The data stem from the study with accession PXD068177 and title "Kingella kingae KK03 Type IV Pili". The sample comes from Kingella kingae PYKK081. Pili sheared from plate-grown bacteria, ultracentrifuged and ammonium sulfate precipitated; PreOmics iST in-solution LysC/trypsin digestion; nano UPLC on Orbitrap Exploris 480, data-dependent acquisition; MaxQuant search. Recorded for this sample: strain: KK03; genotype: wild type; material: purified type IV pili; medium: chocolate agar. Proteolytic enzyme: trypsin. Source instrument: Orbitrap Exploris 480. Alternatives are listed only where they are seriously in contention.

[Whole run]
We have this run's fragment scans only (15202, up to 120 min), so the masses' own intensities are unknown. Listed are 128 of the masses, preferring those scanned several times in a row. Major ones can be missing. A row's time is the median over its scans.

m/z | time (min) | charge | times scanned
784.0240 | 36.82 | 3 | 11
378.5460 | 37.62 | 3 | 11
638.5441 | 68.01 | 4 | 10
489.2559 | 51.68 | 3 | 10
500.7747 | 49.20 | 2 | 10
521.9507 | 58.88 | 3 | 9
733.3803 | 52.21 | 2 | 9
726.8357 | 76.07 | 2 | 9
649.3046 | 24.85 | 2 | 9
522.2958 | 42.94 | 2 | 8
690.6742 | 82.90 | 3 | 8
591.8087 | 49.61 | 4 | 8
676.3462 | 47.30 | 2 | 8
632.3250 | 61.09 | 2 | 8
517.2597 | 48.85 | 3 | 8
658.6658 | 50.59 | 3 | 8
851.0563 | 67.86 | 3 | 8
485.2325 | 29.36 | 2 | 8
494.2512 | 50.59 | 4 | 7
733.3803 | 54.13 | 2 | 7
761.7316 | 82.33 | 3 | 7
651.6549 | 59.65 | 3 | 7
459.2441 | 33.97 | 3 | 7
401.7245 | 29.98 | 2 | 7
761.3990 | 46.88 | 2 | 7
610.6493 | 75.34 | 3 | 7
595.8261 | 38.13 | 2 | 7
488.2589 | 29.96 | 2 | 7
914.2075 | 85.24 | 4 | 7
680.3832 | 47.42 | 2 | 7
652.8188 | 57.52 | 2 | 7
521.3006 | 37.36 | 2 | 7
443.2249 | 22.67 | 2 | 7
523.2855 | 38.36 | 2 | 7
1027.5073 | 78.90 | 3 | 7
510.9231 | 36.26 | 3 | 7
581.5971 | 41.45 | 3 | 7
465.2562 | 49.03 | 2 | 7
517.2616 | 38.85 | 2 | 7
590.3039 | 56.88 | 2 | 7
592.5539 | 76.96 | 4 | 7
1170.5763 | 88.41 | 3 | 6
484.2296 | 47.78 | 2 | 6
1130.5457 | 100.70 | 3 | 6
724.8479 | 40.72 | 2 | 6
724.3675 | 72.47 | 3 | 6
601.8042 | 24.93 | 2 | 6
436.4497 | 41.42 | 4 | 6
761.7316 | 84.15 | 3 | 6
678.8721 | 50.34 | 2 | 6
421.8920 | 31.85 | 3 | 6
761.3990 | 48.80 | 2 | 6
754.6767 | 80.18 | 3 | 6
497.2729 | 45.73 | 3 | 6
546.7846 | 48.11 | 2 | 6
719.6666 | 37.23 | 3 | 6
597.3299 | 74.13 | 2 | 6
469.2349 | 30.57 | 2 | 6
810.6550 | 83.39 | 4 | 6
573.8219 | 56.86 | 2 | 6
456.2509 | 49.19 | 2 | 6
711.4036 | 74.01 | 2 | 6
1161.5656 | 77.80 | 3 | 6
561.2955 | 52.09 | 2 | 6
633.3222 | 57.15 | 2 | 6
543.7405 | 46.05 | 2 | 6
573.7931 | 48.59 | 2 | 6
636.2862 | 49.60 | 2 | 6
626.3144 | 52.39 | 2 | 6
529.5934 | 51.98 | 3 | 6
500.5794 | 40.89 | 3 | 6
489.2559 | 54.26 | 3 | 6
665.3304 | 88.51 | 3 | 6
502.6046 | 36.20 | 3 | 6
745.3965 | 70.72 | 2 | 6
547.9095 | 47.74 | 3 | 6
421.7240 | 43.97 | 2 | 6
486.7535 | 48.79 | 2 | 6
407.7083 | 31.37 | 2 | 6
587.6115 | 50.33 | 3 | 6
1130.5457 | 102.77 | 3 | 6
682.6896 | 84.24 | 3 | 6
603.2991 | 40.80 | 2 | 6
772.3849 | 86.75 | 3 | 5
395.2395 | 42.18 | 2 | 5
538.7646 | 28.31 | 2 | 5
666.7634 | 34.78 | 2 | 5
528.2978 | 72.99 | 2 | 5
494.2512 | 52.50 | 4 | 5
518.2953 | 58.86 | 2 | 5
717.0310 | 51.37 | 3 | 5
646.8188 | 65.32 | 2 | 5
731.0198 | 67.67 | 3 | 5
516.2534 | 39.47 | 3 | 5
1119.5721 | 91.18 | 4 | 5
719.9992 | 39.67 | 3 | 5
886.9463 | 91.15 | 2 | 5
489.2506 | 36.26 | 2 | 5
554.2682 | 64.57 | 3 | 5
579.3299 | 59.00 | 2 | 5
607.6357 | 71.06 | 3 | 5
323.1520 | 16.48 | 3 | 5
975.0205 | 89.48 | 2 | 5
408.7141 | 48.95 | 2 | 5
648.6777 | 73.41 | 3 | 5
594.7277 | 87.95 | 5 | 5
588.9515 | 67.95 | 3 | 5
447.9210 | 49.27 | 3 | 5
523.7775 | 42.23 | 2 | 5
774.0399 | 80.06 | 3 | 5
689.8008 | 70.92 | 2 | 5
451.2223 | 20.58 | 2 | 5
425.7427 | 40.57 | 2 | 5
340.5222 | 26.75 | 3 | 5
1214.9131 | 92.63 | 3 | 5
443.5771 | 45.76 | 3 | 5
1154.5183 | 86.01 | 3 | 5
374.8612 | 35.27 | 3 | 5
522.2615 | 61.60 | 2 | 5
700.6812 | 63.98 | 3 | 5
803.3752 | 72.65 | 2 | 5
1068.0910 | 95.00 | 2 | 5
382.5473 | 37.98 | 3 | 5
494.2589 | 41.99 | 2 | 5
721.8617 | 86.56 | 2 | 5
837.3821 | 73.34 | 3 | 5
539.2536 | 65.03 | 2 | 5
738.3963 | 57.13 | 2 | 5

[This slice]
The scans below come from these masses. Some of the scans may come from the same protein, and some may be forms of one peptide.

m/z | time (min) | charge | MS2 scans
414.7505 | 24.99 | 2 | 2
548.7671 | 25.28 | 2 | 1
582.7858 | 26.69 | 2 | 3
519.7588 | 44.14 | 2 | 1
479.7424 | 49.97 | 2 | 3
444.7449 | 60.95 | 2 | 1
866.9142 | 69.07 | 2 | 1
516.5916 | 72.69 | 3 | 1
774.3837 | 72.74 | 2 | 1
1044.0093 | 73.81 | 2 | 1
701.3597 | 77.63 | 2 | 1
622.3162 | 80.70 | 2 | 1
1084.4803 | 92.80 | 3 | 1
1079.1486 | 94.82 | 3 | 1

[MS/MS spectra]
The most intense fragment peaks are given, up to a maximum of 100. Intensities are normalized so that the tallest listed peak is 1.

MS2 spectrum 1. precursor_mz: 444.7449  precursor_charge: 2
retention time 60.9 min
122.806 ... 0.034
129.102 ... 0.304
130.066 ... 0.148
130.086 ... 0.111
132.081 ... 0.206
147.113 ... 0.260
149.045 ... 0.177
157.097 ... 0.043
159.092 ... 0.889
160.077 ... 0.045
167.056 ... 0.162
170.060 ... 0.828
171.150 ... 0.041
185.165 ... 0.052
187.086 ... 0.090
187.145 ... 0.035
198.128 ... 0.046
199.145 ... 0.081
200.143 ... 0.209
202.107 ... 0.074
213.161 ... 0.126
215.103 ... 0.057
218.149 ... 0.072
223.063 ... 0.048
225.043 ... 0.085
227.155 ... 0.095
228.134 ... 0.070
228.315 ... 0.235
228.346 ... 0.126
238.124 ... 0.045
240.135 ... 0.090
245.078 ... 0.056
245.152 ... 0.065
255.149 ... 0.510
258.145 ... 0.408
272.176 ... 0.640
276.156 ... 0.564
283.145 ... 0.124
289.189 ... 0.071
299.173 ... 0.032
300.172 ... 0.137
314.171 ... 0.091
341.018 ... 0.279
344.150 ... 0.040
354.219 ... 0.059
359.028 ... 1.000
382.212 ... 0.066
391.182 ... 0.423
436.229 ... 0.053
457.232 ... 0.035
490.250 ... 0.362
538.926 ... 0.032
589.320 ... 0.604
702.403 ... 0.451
Best candidate: WLVVDEK
Estimated confidence: high
Lower-ranked matches: none in contention
Annotation:
129.102 y1-H2O
130.086 y1-NH3
147.113 y1
159.092 immonium W
171.150 internal-VV-CO
185.165 internal-LV-CO
199.145 internal-VV
213.161 internal-LV
215.103 internal-VD
245.078 internal-DE
258.145 y2-H2O
272.176 a2
276.156 y2
300.172 b2
314.171 internal-VVD
391.182 y3
436.229 precursor-NH3++
490.250 y4
589.320 y5
702.403 y6

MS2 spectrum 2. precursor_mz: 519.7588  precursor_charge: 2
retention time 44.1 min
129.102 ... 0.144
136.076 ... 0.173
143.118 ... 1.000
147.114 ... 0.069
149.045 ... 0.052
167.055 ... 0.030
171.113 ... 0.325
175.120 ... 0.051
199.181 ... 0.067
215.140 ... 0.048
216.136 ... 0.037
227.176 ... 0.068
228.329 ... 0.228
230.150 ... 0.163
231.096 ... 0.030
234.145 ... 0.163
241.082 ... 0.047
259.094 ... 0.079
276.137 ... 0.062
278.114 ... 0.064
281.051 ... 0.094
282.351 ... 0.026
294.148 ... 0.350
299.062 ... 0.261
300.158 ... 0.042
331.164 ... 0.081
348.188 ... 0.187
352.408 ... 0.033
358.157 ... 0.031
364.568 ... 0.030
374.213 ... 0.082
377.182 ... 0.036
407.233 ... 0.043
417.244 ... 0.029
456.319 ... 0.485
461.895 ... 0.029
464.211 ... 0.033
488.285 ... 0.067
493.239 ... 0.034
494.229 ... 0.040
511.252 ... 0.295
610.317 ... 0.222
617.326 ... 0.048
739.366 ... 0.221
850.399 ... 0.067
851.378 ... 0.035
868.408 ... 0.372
Best candidate: GLEEVYNSK
Estimated confidence: high
Lower-ranked matches: none in contention
Annotation:
129.102 y1-H2O
136.076 immonium Y
143.118 a2
147.114 y1
171.113 b2
216.136 y2-H2O
234.145 y2
241.082 internal-EE-H2O
259.094 internal-EE
278.114 internal-YN
300.158 b3
331.164 y3-NH3
348.188 y3
377.182 internal-VYN
493.239 y4-H2O
494.229 y4-NH3
511.252 y4
610.317 y5
739.366 y6
850.399 y7-H2O
851.378 y7-NH3
868.408 y7

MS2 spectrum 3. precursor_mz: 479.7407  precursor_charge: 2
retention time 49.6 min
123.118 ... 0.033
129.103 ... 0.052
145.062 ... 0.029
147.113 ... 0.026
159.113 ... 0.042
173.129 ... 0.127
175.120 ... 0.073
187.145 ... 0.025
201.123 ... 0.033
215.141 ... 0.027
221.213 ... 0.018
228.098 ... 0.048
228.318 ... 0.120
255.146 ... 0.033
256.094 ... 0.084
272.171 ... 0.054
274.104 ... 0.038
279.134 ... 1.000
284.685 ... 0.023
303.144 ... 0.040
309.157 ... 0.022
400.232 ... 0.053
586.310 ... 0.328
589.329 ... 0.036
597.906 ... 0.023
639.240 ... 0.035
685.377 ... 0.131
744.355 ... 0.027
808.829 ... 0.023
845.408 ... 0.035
Best candidate: DGTVWQPR
Estimated confidence: high
Lower-ranked matches: none in contention
Annotation:
145.062 a2
175.120 y1
255.146 y2-NH3
256.094 b3-H2O
272.171 y2
274.104 b3
400.232 y3
586.310 y4
685.377 y5

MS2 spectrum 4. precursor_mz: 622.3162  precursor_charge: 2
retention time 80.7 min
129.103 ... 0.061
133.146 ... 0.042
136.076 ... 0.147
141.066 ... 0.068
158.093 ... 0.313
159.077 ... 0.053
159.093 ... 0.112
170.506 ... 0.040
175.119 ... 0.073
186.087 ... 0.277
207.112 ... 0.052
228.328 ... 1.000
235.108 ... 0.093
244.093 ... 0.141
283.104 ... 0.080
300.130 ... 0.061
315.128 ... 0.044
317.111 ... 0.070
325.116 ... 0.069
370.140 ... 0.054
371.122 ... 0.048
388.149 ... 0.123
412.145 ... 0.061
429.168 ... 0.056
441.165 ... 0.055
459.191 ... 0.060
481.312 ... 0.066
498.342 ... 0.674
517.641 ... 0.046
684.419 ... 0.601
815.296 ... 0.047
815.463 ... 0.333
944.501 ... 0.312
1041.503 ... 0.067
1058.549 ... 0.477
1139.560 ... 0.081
Best candidate: NANEMWPILR
Estimated confidence: high
Lower-ranked matches: none in contention
Annotation:
158.093 a2
159.093 immonium W
175.119 y1
186.087 b2
244.093 internal-NE
283.104 b3-NH3
300.130 b3
315.128 internal-ANE
412.145 b4-NH3
429.168 b4
481.312 y4-NH3
498.342 y4
684.419 y5
815.463 y6
944.501 y7
1041.503 y8-NH3
1058.549 y8

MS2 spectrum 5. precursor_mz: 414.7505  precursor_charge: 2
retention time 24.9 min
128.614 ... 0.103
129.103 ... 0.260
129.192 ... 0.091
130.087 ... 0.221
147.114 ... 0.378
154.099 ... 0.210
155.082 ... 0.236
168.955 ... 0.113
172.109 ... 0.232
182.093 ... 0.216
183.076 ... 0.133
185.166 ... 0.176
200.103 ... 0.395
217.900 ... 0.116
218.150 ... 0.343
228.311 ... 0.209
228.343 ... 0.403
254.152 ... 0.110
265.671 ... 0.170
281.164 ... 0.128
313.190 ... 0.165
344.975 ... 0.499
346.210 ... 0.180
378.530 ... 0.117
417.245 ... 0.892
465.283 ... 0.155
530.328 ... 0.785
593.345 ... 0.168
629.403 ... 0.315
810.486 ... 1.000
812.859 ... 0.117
Best candidate: QAVLAQAK
Estimated confidence: high
Lower-ranked matches: none in contention
Annotation:
129.103 y1-H2O
130.087 y1-NH3
147.114 y1
172.109 a2
182.093 b2-H2O
183.076 b2-NH3
200.103 b2
218.150 y2
265.671 y5++
281.164 b3-H2O
313.190 internal-LAQ
346.210 y3
417.245 y4
465.283 b5-H2O
530.328 y5
593.345 b6-H2O
629.403 y6

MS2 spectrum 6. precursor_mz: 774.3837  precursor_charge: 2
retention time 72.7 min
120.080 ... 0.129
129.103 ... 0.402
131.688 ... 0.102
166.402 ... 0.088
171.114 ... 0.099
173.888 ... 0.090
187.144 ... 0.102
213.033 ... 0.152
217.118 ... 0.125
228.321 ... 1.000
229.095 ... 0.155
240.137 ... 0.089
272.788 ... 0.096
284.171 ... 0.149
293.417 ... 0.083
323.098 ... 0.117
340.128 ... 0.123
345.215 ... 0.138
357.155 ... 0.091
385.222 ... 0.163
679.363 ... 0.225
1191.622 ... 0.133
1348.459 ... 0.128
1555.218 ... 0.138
Best candidate: NNQNGLDIFFTHK
Estimated confidence: fairly high
Lower-ranked matches: none in contention
Annotation:
120.080 immonium F
129.103 y1-H2O
229.095 b2
284.171 y2
340.128 b3-NH3
357.155 b3
385.222 y3
679.363 y5
1191.622 y10

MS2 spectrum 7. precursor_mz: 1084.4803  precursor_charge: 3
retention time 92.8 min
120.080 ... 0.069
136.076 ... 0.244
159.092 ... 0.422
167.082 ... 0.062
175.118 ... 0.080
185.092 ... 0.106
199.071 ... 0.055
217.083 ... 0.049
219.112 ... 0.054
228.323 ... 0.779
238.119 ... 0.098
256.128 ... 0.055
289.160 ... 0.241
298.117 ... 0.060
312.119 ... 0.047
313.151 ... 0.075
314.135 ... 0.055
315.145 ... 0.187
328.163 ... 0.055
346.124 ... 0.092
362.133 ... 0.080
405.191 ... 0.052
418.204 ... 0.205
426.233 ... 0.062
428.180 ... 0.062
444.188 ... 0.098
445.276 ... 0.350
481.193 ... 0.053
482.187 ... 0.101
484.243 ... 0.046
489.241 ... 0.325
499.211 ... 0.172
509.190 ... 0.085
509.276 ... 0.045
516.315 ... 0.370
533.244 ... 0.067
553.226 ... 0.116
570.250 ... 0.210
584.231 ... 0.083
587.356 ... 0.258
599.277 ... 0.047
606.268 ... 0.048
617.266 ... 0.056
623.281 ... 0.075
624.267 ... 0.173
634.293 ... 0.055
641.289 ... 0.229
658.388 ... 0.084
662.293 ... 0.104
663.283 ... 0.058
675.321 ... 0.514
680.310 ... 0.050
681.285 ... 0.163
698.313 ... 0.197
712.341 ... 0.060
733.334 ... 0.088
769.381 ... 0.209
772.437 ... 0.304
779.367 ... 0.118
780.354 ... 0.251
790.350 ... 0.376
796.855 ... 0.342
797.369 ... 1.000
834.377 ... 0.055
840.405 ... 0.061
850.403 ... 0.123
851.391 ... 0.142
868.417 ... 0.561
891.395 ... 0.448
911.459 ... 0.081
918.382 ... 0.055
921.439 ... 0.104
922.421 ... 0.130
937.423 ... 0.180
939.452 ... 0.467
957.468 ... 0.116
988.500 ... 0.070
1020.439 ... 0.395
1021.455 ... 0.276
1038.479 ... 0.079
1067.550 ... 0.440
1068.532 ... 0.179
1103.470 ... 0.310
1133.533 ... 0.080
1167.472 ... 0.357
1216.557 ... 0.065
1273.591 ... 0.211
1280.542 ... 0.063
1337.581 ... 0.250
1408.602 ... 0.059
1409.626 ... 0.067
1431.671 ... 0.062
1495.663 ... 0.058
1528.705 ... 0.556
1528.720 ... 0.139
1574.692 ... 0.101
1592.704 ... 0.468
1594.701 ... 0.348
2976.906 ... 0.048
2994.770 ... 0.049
Best candidate: AFWQEAGFTIYSEEPSAGLM[Oxidation]ETDWAENR
Estimated confidence: high
Lower-ranked matches: none in contention
Annotation:
120.080 immonium F
136.076 immonium Y
159.092 immonium W
175.118 y1
219.112 b2
238.119 internal-PSA-H2O
256.128 internal-PSA
289.160 y2
313.151 internal-PSAG
314.135 internal-EPS
346.124 internal-SEE
405.191 b3
418.204 y3
426.233 internal-PSAGL
444.188 internal-WQE
489.241 y4
509.190 internal-YSEE
533.244 b4
584.231 y9++
634.293 a5
662.293 b5
675.321 y5
733.334 b6
790.350 b7
796.855 y14++
891.395 y7
937.423 b8
1020.439 y8
1021.455 b9-NH3
1038.479 b9
1103.470 y9-CH4SO
1133.533 b10-H2O
1167.472 y9
1216.557 y10-CH4SO
1280.542 y10
1337.581 y11
1408.602 y12
1495.663 y13
1528.705 y14-CH4SO
1574.692 y14-H2O
1592.704 y14

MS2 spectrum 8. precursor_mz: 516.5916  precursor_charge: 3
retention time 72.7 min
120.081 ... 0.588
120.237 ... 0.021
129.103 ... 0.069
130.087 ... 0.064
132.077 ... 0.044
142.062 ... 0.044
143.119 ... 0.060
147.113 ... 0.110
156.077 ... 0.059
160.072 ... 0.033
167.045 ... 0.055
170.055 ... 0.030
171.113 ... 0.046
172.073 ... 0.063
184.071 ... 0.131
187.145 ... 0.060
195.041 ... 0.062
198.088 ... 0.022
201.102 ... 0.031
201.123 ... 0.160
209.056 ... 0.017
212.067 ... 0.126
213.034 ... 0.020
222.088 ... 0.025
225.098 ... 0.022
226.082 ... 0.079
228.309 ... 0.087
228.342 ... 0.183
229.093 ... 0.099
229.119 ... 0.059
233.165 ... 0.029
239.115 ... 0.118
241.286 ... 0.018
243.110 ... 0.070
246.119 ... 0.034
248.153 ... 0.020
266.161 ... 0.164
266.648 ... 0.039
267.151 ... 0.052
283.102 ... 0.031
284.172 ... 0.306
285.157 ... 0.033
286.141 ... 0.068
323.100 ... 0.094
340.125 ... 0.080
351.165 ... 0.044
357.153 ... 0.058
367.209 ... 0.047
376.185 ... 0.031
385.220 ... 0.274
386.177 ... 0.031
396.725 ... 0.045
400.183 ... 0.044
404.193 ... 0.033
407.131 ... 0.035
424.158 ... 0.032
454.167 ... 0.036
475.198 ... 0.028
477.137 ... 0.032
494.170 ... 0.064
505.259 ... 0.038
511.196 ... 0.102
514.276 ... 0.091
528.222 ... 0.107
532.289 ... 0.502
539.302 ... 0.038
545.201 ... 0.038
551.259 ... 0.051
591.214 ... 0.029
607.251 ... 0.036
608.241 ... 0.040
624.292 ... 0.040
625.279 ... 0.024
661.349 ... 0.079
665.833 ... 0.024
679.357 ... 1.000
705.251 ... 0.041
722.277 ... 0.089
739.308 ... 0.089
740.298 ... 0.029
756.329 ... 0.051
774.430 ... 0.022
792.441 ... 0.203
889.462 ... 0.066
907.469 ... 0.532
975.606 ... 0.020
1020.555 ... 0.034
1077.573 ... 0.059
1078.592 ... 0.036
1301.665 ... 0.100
Same neutral mass as scan 6, in a different charge state and at about the same time. Shared peaks include scan 6's b2, b3, y2, y3 and y5.
Best candidate: NNQNGLDIFFTHK
Estimated confidence: high
Lower-ranked matches: none in contention
Annotation:
120.081 immonium F
129.103 y1-H2O
130.087 y1-NH3
143.119 internal-GL-CO
147.113 y1
171.113 internal-GL
172.073 internal-NG
201.123 internal-LD-CO
212.067 b2-NH3
229.093 b2
229.119 internal-LD
239.115 internal-TH
243.110 internal-NQ
266.161 y2-H2O
266.648 y4++
284.172 y2
285.157 internal-NGL
286.141 internal-GLD
340.125 b3-NH3
357.153 b3
367.209 y3-H2O
376.185 internal-DIF
385.220 y3
396.725 y6++
400.183 internal-NGLD
454.167 b4-NH3
511.196 b5-NH3
514.276 y4-H2O
528.222 b5
532.289 y4
661.349 y5-H2O
679.357 y5
739.308 b7-NH3
756.329 b7
774.430 y6-H2O
792.441 y6
889.462 y7-H2O
907.469 y7
1020.555 y8
1077.573 y9
1301.665 y11-H2O

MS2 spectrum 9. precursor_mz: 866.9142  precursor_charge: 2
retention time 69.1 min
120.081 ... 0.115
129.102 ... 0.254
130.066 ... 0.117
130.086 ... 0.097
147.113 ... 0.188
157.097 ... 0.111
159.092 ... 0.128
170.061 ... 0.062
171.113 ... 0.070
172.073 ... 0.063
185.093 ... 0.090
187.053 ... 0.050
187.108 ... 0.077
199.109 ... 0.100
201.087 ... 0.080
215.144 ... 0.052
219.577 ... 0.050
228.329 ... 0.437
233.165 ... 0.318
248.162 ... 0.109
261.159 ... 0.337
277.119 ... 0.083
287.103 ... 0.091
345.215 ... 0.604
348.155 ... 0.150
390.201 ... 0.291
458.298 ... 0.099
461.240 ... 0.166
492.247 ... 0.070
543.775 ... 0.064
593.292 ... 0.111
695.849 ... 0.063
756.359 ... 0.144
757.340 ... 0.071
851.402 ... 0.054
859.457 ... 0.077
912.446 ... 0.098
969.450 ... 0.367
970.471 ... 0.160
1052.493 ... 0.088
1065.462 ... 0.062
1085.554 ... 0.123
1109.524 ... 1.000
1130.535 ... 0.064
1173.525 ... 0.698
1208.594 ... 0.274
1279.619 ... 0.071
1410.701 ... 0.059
Best candidate: LFEAVGM[Oxidation]GGVYTTSER
Estimated confidence: high
Lower-ranked matches: none in contention
Annotation:
120.081 immonium F
233.165 a2
261.159 b2
348.155 internal-FEA
390.201 b3
461.240 b4
492.247 y4
593.292 y5
756.359 y6
912.446 y8
969.450 y9
1109.524 y11-CH4SO
1173.525 y11
1208.594 y12-CH4SO

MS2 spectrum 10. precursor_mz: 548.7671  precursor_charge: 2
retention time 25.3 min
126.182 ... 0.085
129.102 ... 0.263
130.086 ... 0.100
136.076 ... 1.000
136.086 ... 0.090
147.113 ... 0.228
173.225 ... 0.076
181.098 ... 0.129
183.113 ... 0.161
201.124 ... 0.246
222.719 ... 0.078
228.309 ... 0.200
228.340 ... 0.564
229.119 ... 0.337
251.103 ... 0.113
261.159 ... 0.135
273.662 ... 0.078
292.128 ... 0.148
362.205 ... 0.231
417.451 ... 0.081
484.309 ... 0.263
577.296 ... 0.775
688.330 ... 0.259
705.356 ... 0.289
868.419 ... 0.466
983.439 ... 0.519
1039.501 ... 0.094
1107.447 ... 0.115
Best candidate: LDYQSQTNK
Estimated confidence: high
Lower-ranked matches: none in contention
Annotation:
129.102 y1-H2O
130.086 y1-NH3
136.076 immonium Y
147.113 y1
201.124 a2
229.119 b2
261.159 y2
292.128 internal-YQ
362.205 y3
577.296 y5
688.330 y6-NH3
705.356 y6
868.419 y7
983.439 y8

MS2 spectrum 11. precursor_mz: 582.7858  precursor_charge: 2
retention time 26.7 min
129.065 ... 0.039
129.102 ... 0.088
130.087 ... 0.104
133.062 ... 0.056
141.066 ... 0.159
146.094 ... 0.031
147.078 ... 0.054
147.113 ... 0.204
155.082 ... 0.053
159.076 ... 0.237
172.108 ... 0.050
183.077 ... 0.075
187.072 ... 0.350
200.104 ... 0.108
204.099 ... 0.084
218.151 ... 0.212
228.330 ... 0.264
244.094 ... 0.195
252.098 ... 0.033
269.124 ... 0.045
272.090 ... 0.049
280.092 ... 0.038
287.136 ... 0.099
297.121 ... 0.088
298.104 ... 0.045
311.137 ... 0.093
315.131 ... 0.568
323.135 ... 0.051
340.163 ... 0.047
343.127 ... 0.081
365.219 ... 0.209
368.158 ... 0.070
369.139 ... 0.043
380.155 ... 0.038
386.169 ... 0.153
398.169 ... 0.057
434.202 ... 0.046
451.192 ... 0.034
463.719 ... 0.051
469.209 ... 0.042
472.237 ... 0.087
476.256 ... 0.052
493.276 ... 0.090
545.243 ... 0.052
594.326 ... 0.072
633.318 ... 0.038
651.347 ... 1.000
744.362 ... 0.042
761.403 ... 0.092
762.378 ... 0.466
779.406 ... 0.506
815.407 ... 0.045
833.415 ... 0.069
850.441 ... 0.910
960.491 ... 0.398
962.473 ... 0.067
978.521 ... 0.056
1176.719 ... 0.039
Best candidate: ADQAQGTQFAK
Estimated confidence: high
Lower-ranked matches: none in contention
Annotation:
129.102 y1-H2O
130.087 y1-NH3
147.113 y1
159.076 a2
172.108 internal-QA-CO
187.072 b2
200.104 internal-QA
218.151 y2
244.094 internal-DQ
287.136 a3
297.121 b3-H2O
298.104 b3-NH3
315.131 b3
365.219 y3
368.158 b4-H2O
369.139 b4-NH3
386.169 b4
434.202 internal-GTQF
476.256 y4-NH3
493.276 y4
594.326 y5
651.347 y6
761.403 y7-H2O
762.378 y7-NH3
779.406 y7
833.415 y8-NH3
850.441 y8
960.491 y9-H2O

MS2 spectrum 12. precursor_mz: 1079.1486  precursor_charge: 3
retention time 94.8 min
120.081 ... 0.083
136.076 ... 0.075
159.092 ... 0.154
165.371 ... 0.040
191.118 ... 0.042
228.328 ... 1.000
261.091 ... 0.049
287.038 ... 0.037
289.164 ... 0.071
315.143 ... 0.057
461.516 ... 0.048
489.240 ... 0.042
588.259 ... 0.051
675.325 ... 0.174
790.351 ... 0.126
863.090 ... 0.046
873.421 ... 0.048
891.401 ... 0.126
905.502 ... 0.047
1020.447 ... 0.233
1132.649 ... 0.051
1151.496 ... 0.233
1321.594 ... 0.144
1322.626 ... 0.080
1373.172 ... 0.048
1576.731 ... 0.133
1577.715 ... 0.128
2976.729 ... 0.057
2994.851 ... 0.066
Against scan 7, the neutral mass is about 16.00 Da lighter. Shared peaks include that scan's b7, y2, y4, y5, y7 and y8. Moved by the same mass: that scan's y9 to 1151.496, y11 to 1321.594, y14 to 1576.731.
Best candidate: AFWQEAGFTIYSEEPSAGLMETDWAENR
Estimated confidence: fairly high
Lower-ranked matches: none in contention
Annotation:
120.081 immonium F
136.076 immonium Y
159.092 immonium W
191.118 a2
261.091 internal-ME
289.164 y2
489.240 y4
675.325 y5
790.351 b7
891.401 y7
1020.447 y8
1151.496 y9
1321.594 y11
1576.731 y14

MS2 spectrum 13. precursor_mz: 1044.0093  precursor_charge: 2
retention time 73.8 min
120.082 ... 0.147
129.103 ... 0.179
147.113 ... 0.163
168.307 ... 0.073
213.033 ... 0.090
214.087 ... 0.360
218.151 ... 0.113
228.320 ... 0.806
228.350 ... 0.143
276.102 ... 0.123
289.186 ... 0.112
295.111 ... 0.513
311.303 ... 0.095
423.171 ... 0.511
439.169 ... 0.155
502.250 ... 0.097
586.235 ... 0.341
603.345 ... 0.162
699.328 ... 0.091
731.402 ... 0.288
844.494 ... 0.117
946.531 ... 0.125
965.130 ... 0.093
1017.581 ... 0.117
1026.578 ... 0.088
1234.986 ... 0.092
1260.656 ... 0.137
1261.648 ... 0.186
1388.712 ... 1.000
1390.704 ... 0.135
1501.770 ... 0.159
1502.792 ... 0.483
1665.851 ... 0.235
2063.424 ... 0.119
Best candidate: FM[Oxidation]QYLGADEATIQSQVAAK
Estimated confidence: high
Lower-ranked matches: none in contention
Annotation:
120.082 immonium F
129.103 y1-H2O
147.113 y1
218.151 y2
276.102 internal-M[Oxidation]Q
289.186 y3
295.111 b2
423.171 b3
439.169 internal-M[Oxidation]QY
586.235 b4
603.345 y6
699.328 b5
731.402 y7
844.494 y8
1260.656 y12
1388.712 y14
1501.770 y15

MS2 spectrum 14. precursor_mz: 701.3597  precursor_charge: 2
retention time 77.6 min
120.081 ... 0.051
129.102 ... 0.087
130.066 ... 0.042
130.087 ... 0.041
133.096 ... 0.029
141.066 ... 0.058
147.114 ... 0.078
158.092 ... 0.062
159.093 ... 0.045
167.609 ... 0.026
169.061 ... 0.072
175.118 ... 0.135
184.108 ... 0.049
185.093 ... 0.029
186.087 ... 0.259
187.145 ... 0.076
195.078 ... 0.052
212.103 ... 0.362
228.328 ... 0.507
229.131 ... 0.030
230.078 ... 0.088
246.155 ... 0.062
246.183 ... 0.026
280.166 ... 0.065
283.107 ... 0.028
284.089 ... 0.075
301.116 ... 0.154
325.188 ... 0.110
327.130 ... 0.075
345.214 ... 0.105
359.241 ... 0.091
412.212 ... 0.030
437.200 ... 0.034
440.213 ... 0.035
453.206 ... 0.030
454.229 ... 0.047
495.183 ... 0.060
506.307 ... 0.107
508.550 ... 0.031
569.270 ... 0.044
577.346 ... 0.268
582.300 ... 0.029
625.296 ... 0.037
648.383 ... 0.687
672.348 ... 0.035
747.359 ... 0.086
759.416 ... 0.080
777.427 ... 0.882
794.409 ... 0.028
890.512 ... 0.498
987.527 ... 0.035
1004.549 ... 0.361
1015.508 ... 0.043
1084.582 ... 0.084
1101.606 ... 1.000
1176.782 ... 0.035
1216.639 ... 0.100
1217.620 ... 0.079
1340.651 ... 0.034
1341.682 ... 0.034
Best candidate: ANDPNLEAAFLAR
Estimated confidence: high
Lower-ranked matches: none in contention
Annotation:
120.081 immonium F
158.092 a2
169.061 b2-NH3
175.118 y1
184.108 internal-PN-CO
186.087 b2
212.103 internal-PN
229.131 y2-NH3
230.078 internal-ND
246.155 y2
283.107 b3-H2O
284.089 b3-NH3
301.116 b3
325.188 internal-PNL
327.130 internal-NDP
359.241 y3
440.213 internal-DPNL
454.229 internal-PNLE
495.183 b5-NH3
506.307 y4
577.346 y5
625.296 b6
648.383 y6
759.416 y7-H2O
777.427 y7
890.512 y8
987.527 y9-NH3
1004.549 y9
1084.582 y10-NH3
1101.606 y10
1216.639 y11

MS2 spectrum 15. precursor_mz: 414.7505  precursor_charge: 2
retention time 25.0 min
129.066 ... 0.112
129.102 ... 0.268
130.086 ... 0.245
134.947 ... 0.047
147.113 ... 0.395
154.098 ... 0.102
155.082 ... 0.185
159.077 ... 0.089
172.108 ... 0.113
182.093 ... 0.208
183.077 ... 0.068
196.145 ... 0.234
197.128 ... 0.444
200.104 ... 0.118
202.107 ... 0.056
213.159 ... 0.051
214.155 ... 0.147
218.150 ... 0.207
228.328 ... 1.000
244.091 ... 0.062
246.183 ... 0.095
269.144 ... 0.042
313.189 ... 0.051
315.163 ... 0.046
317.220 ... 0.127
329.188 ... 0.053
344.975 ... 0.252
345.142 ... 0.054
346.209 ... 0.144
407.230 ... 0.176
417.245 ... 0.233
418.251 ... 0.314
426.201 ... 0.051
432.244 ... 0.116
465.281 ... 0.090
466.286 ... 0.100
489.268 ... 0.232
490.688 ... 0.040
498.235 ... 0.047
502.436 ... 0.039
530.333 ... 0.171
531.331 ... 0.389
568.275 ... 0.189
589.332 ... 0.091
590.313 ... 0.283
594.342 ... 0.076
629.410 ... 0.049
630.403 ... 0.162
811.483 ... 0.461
Same precursor as scan 5 and at about the same time. The peaks in common include that scan's b2, y1, y2, y3, y4, y5 and y6.
Best candidate: QAVLAQAK
Estimated confidence: high
Lower-ranked matches: none in contention
Annotation:
129.102 y1-H2O
130.086 y1-NH3
147.113 y1
172.108 a2
182.093 b2-H2O
183.077 b2-NH3
200.104 b2
218.150 y2
313.189 internal-LAQ
329.188 y3-NH3
346.209 y3
417.245 y4
465.281 b5-H2O
530.333 y5
629.410 y6

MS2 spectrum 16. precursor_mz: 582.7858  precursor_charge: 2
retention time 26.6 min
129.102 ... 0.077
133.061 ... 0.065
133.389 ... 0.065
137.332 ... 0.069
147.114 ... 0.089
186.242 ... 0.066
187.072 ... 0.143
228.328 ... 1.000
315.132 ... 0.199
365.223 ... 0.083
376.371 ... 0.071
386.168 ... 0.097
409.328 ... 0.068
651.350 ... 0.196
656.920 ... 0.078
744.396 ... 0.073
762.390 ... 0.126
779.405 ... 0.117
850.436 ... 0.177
Same precursor as scan 11 and at about the same time. The peaks in common include that scan's b2, b3, b4, y1, y3, y6, y7 and y8.
Best candidate: ADQAQGTQFAK
Estimated confidence: high
Lower-ranked matches: none in contention
Annotation:
129.102 y1-H2O
147.114 y1
187.072 b2
315.132 b3
365.223 y3
386.168 b4
651.350 y6
762.390 y7-NH3
779.405 y7
850.436 y8

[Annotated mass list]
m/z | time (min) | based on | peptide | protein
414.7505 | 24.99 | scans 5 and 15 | QAVLAQAK | Lipoprotein (A0AAX2J5E4)
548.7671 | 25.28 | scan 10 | LDYQSQTNK | Lipoprotein (A0AAX2J5E4)
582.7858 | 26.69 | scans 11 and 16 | ADQAQGTQFAK | Lipoprotein (A0AAX2J5E4)
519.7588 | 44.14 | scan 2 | GLEEVYNSK | Lipoprotein (A0AAX2J5E4)
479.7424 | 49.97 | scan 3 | DGTVWQPR | Lipoprotein (A0AAX2J5E4)
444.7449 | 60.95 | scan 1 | WLVVDEK | Lipoprotein (A0AAX2J5E4)
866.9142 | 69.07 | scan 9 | LFEAVGM[Oxidation]GGVYTTSER | Lipoprotein (A0AAX2J5E4)
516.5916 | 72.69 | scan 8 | NNQNGLDIFFTHK | Lipoprotein (A0AAX2J5E4)
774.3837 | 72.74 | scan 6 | NNQNGLDIFFTHK | Lipoprotein (A0AAX2J5E4)
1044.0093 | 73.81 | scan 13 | FM[Oxidation]QYLGADEATIQSQVAAK | Lipoprotein (A0AAX2J5E4)
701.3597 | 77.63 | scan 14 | ANDPNLEAAFLAR | Lipoprotein (A0AAX2J5E4)
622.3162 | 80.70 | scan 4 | NANEMWPILR | Lipoprotein (A0AAX2J5E4)
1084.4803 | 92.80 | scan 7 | AFWQEAGFTIYSEEPSAGLM[Oxidation]ETDWAENR | Lipoprotein (A0AAX2J5E4)
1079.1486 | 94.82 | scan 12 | AFWQEAGFTIYSEEPSAGLMETDWAENR | Lipoprotein (A0AAX2J5E4)

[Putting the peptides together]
- Scans 1, 2, 3, 4, 5, 6, 7, 8, 9, 10, 11, 12, 13, 14, 15 and 16: 12 peptides of Lipoprotein (NCTC10529_01511, A0AAX2J5E4). These scans cover residues 27-35, 74-81, 93-137, 148-163, 173-194 and 197-247 of its 373 residues.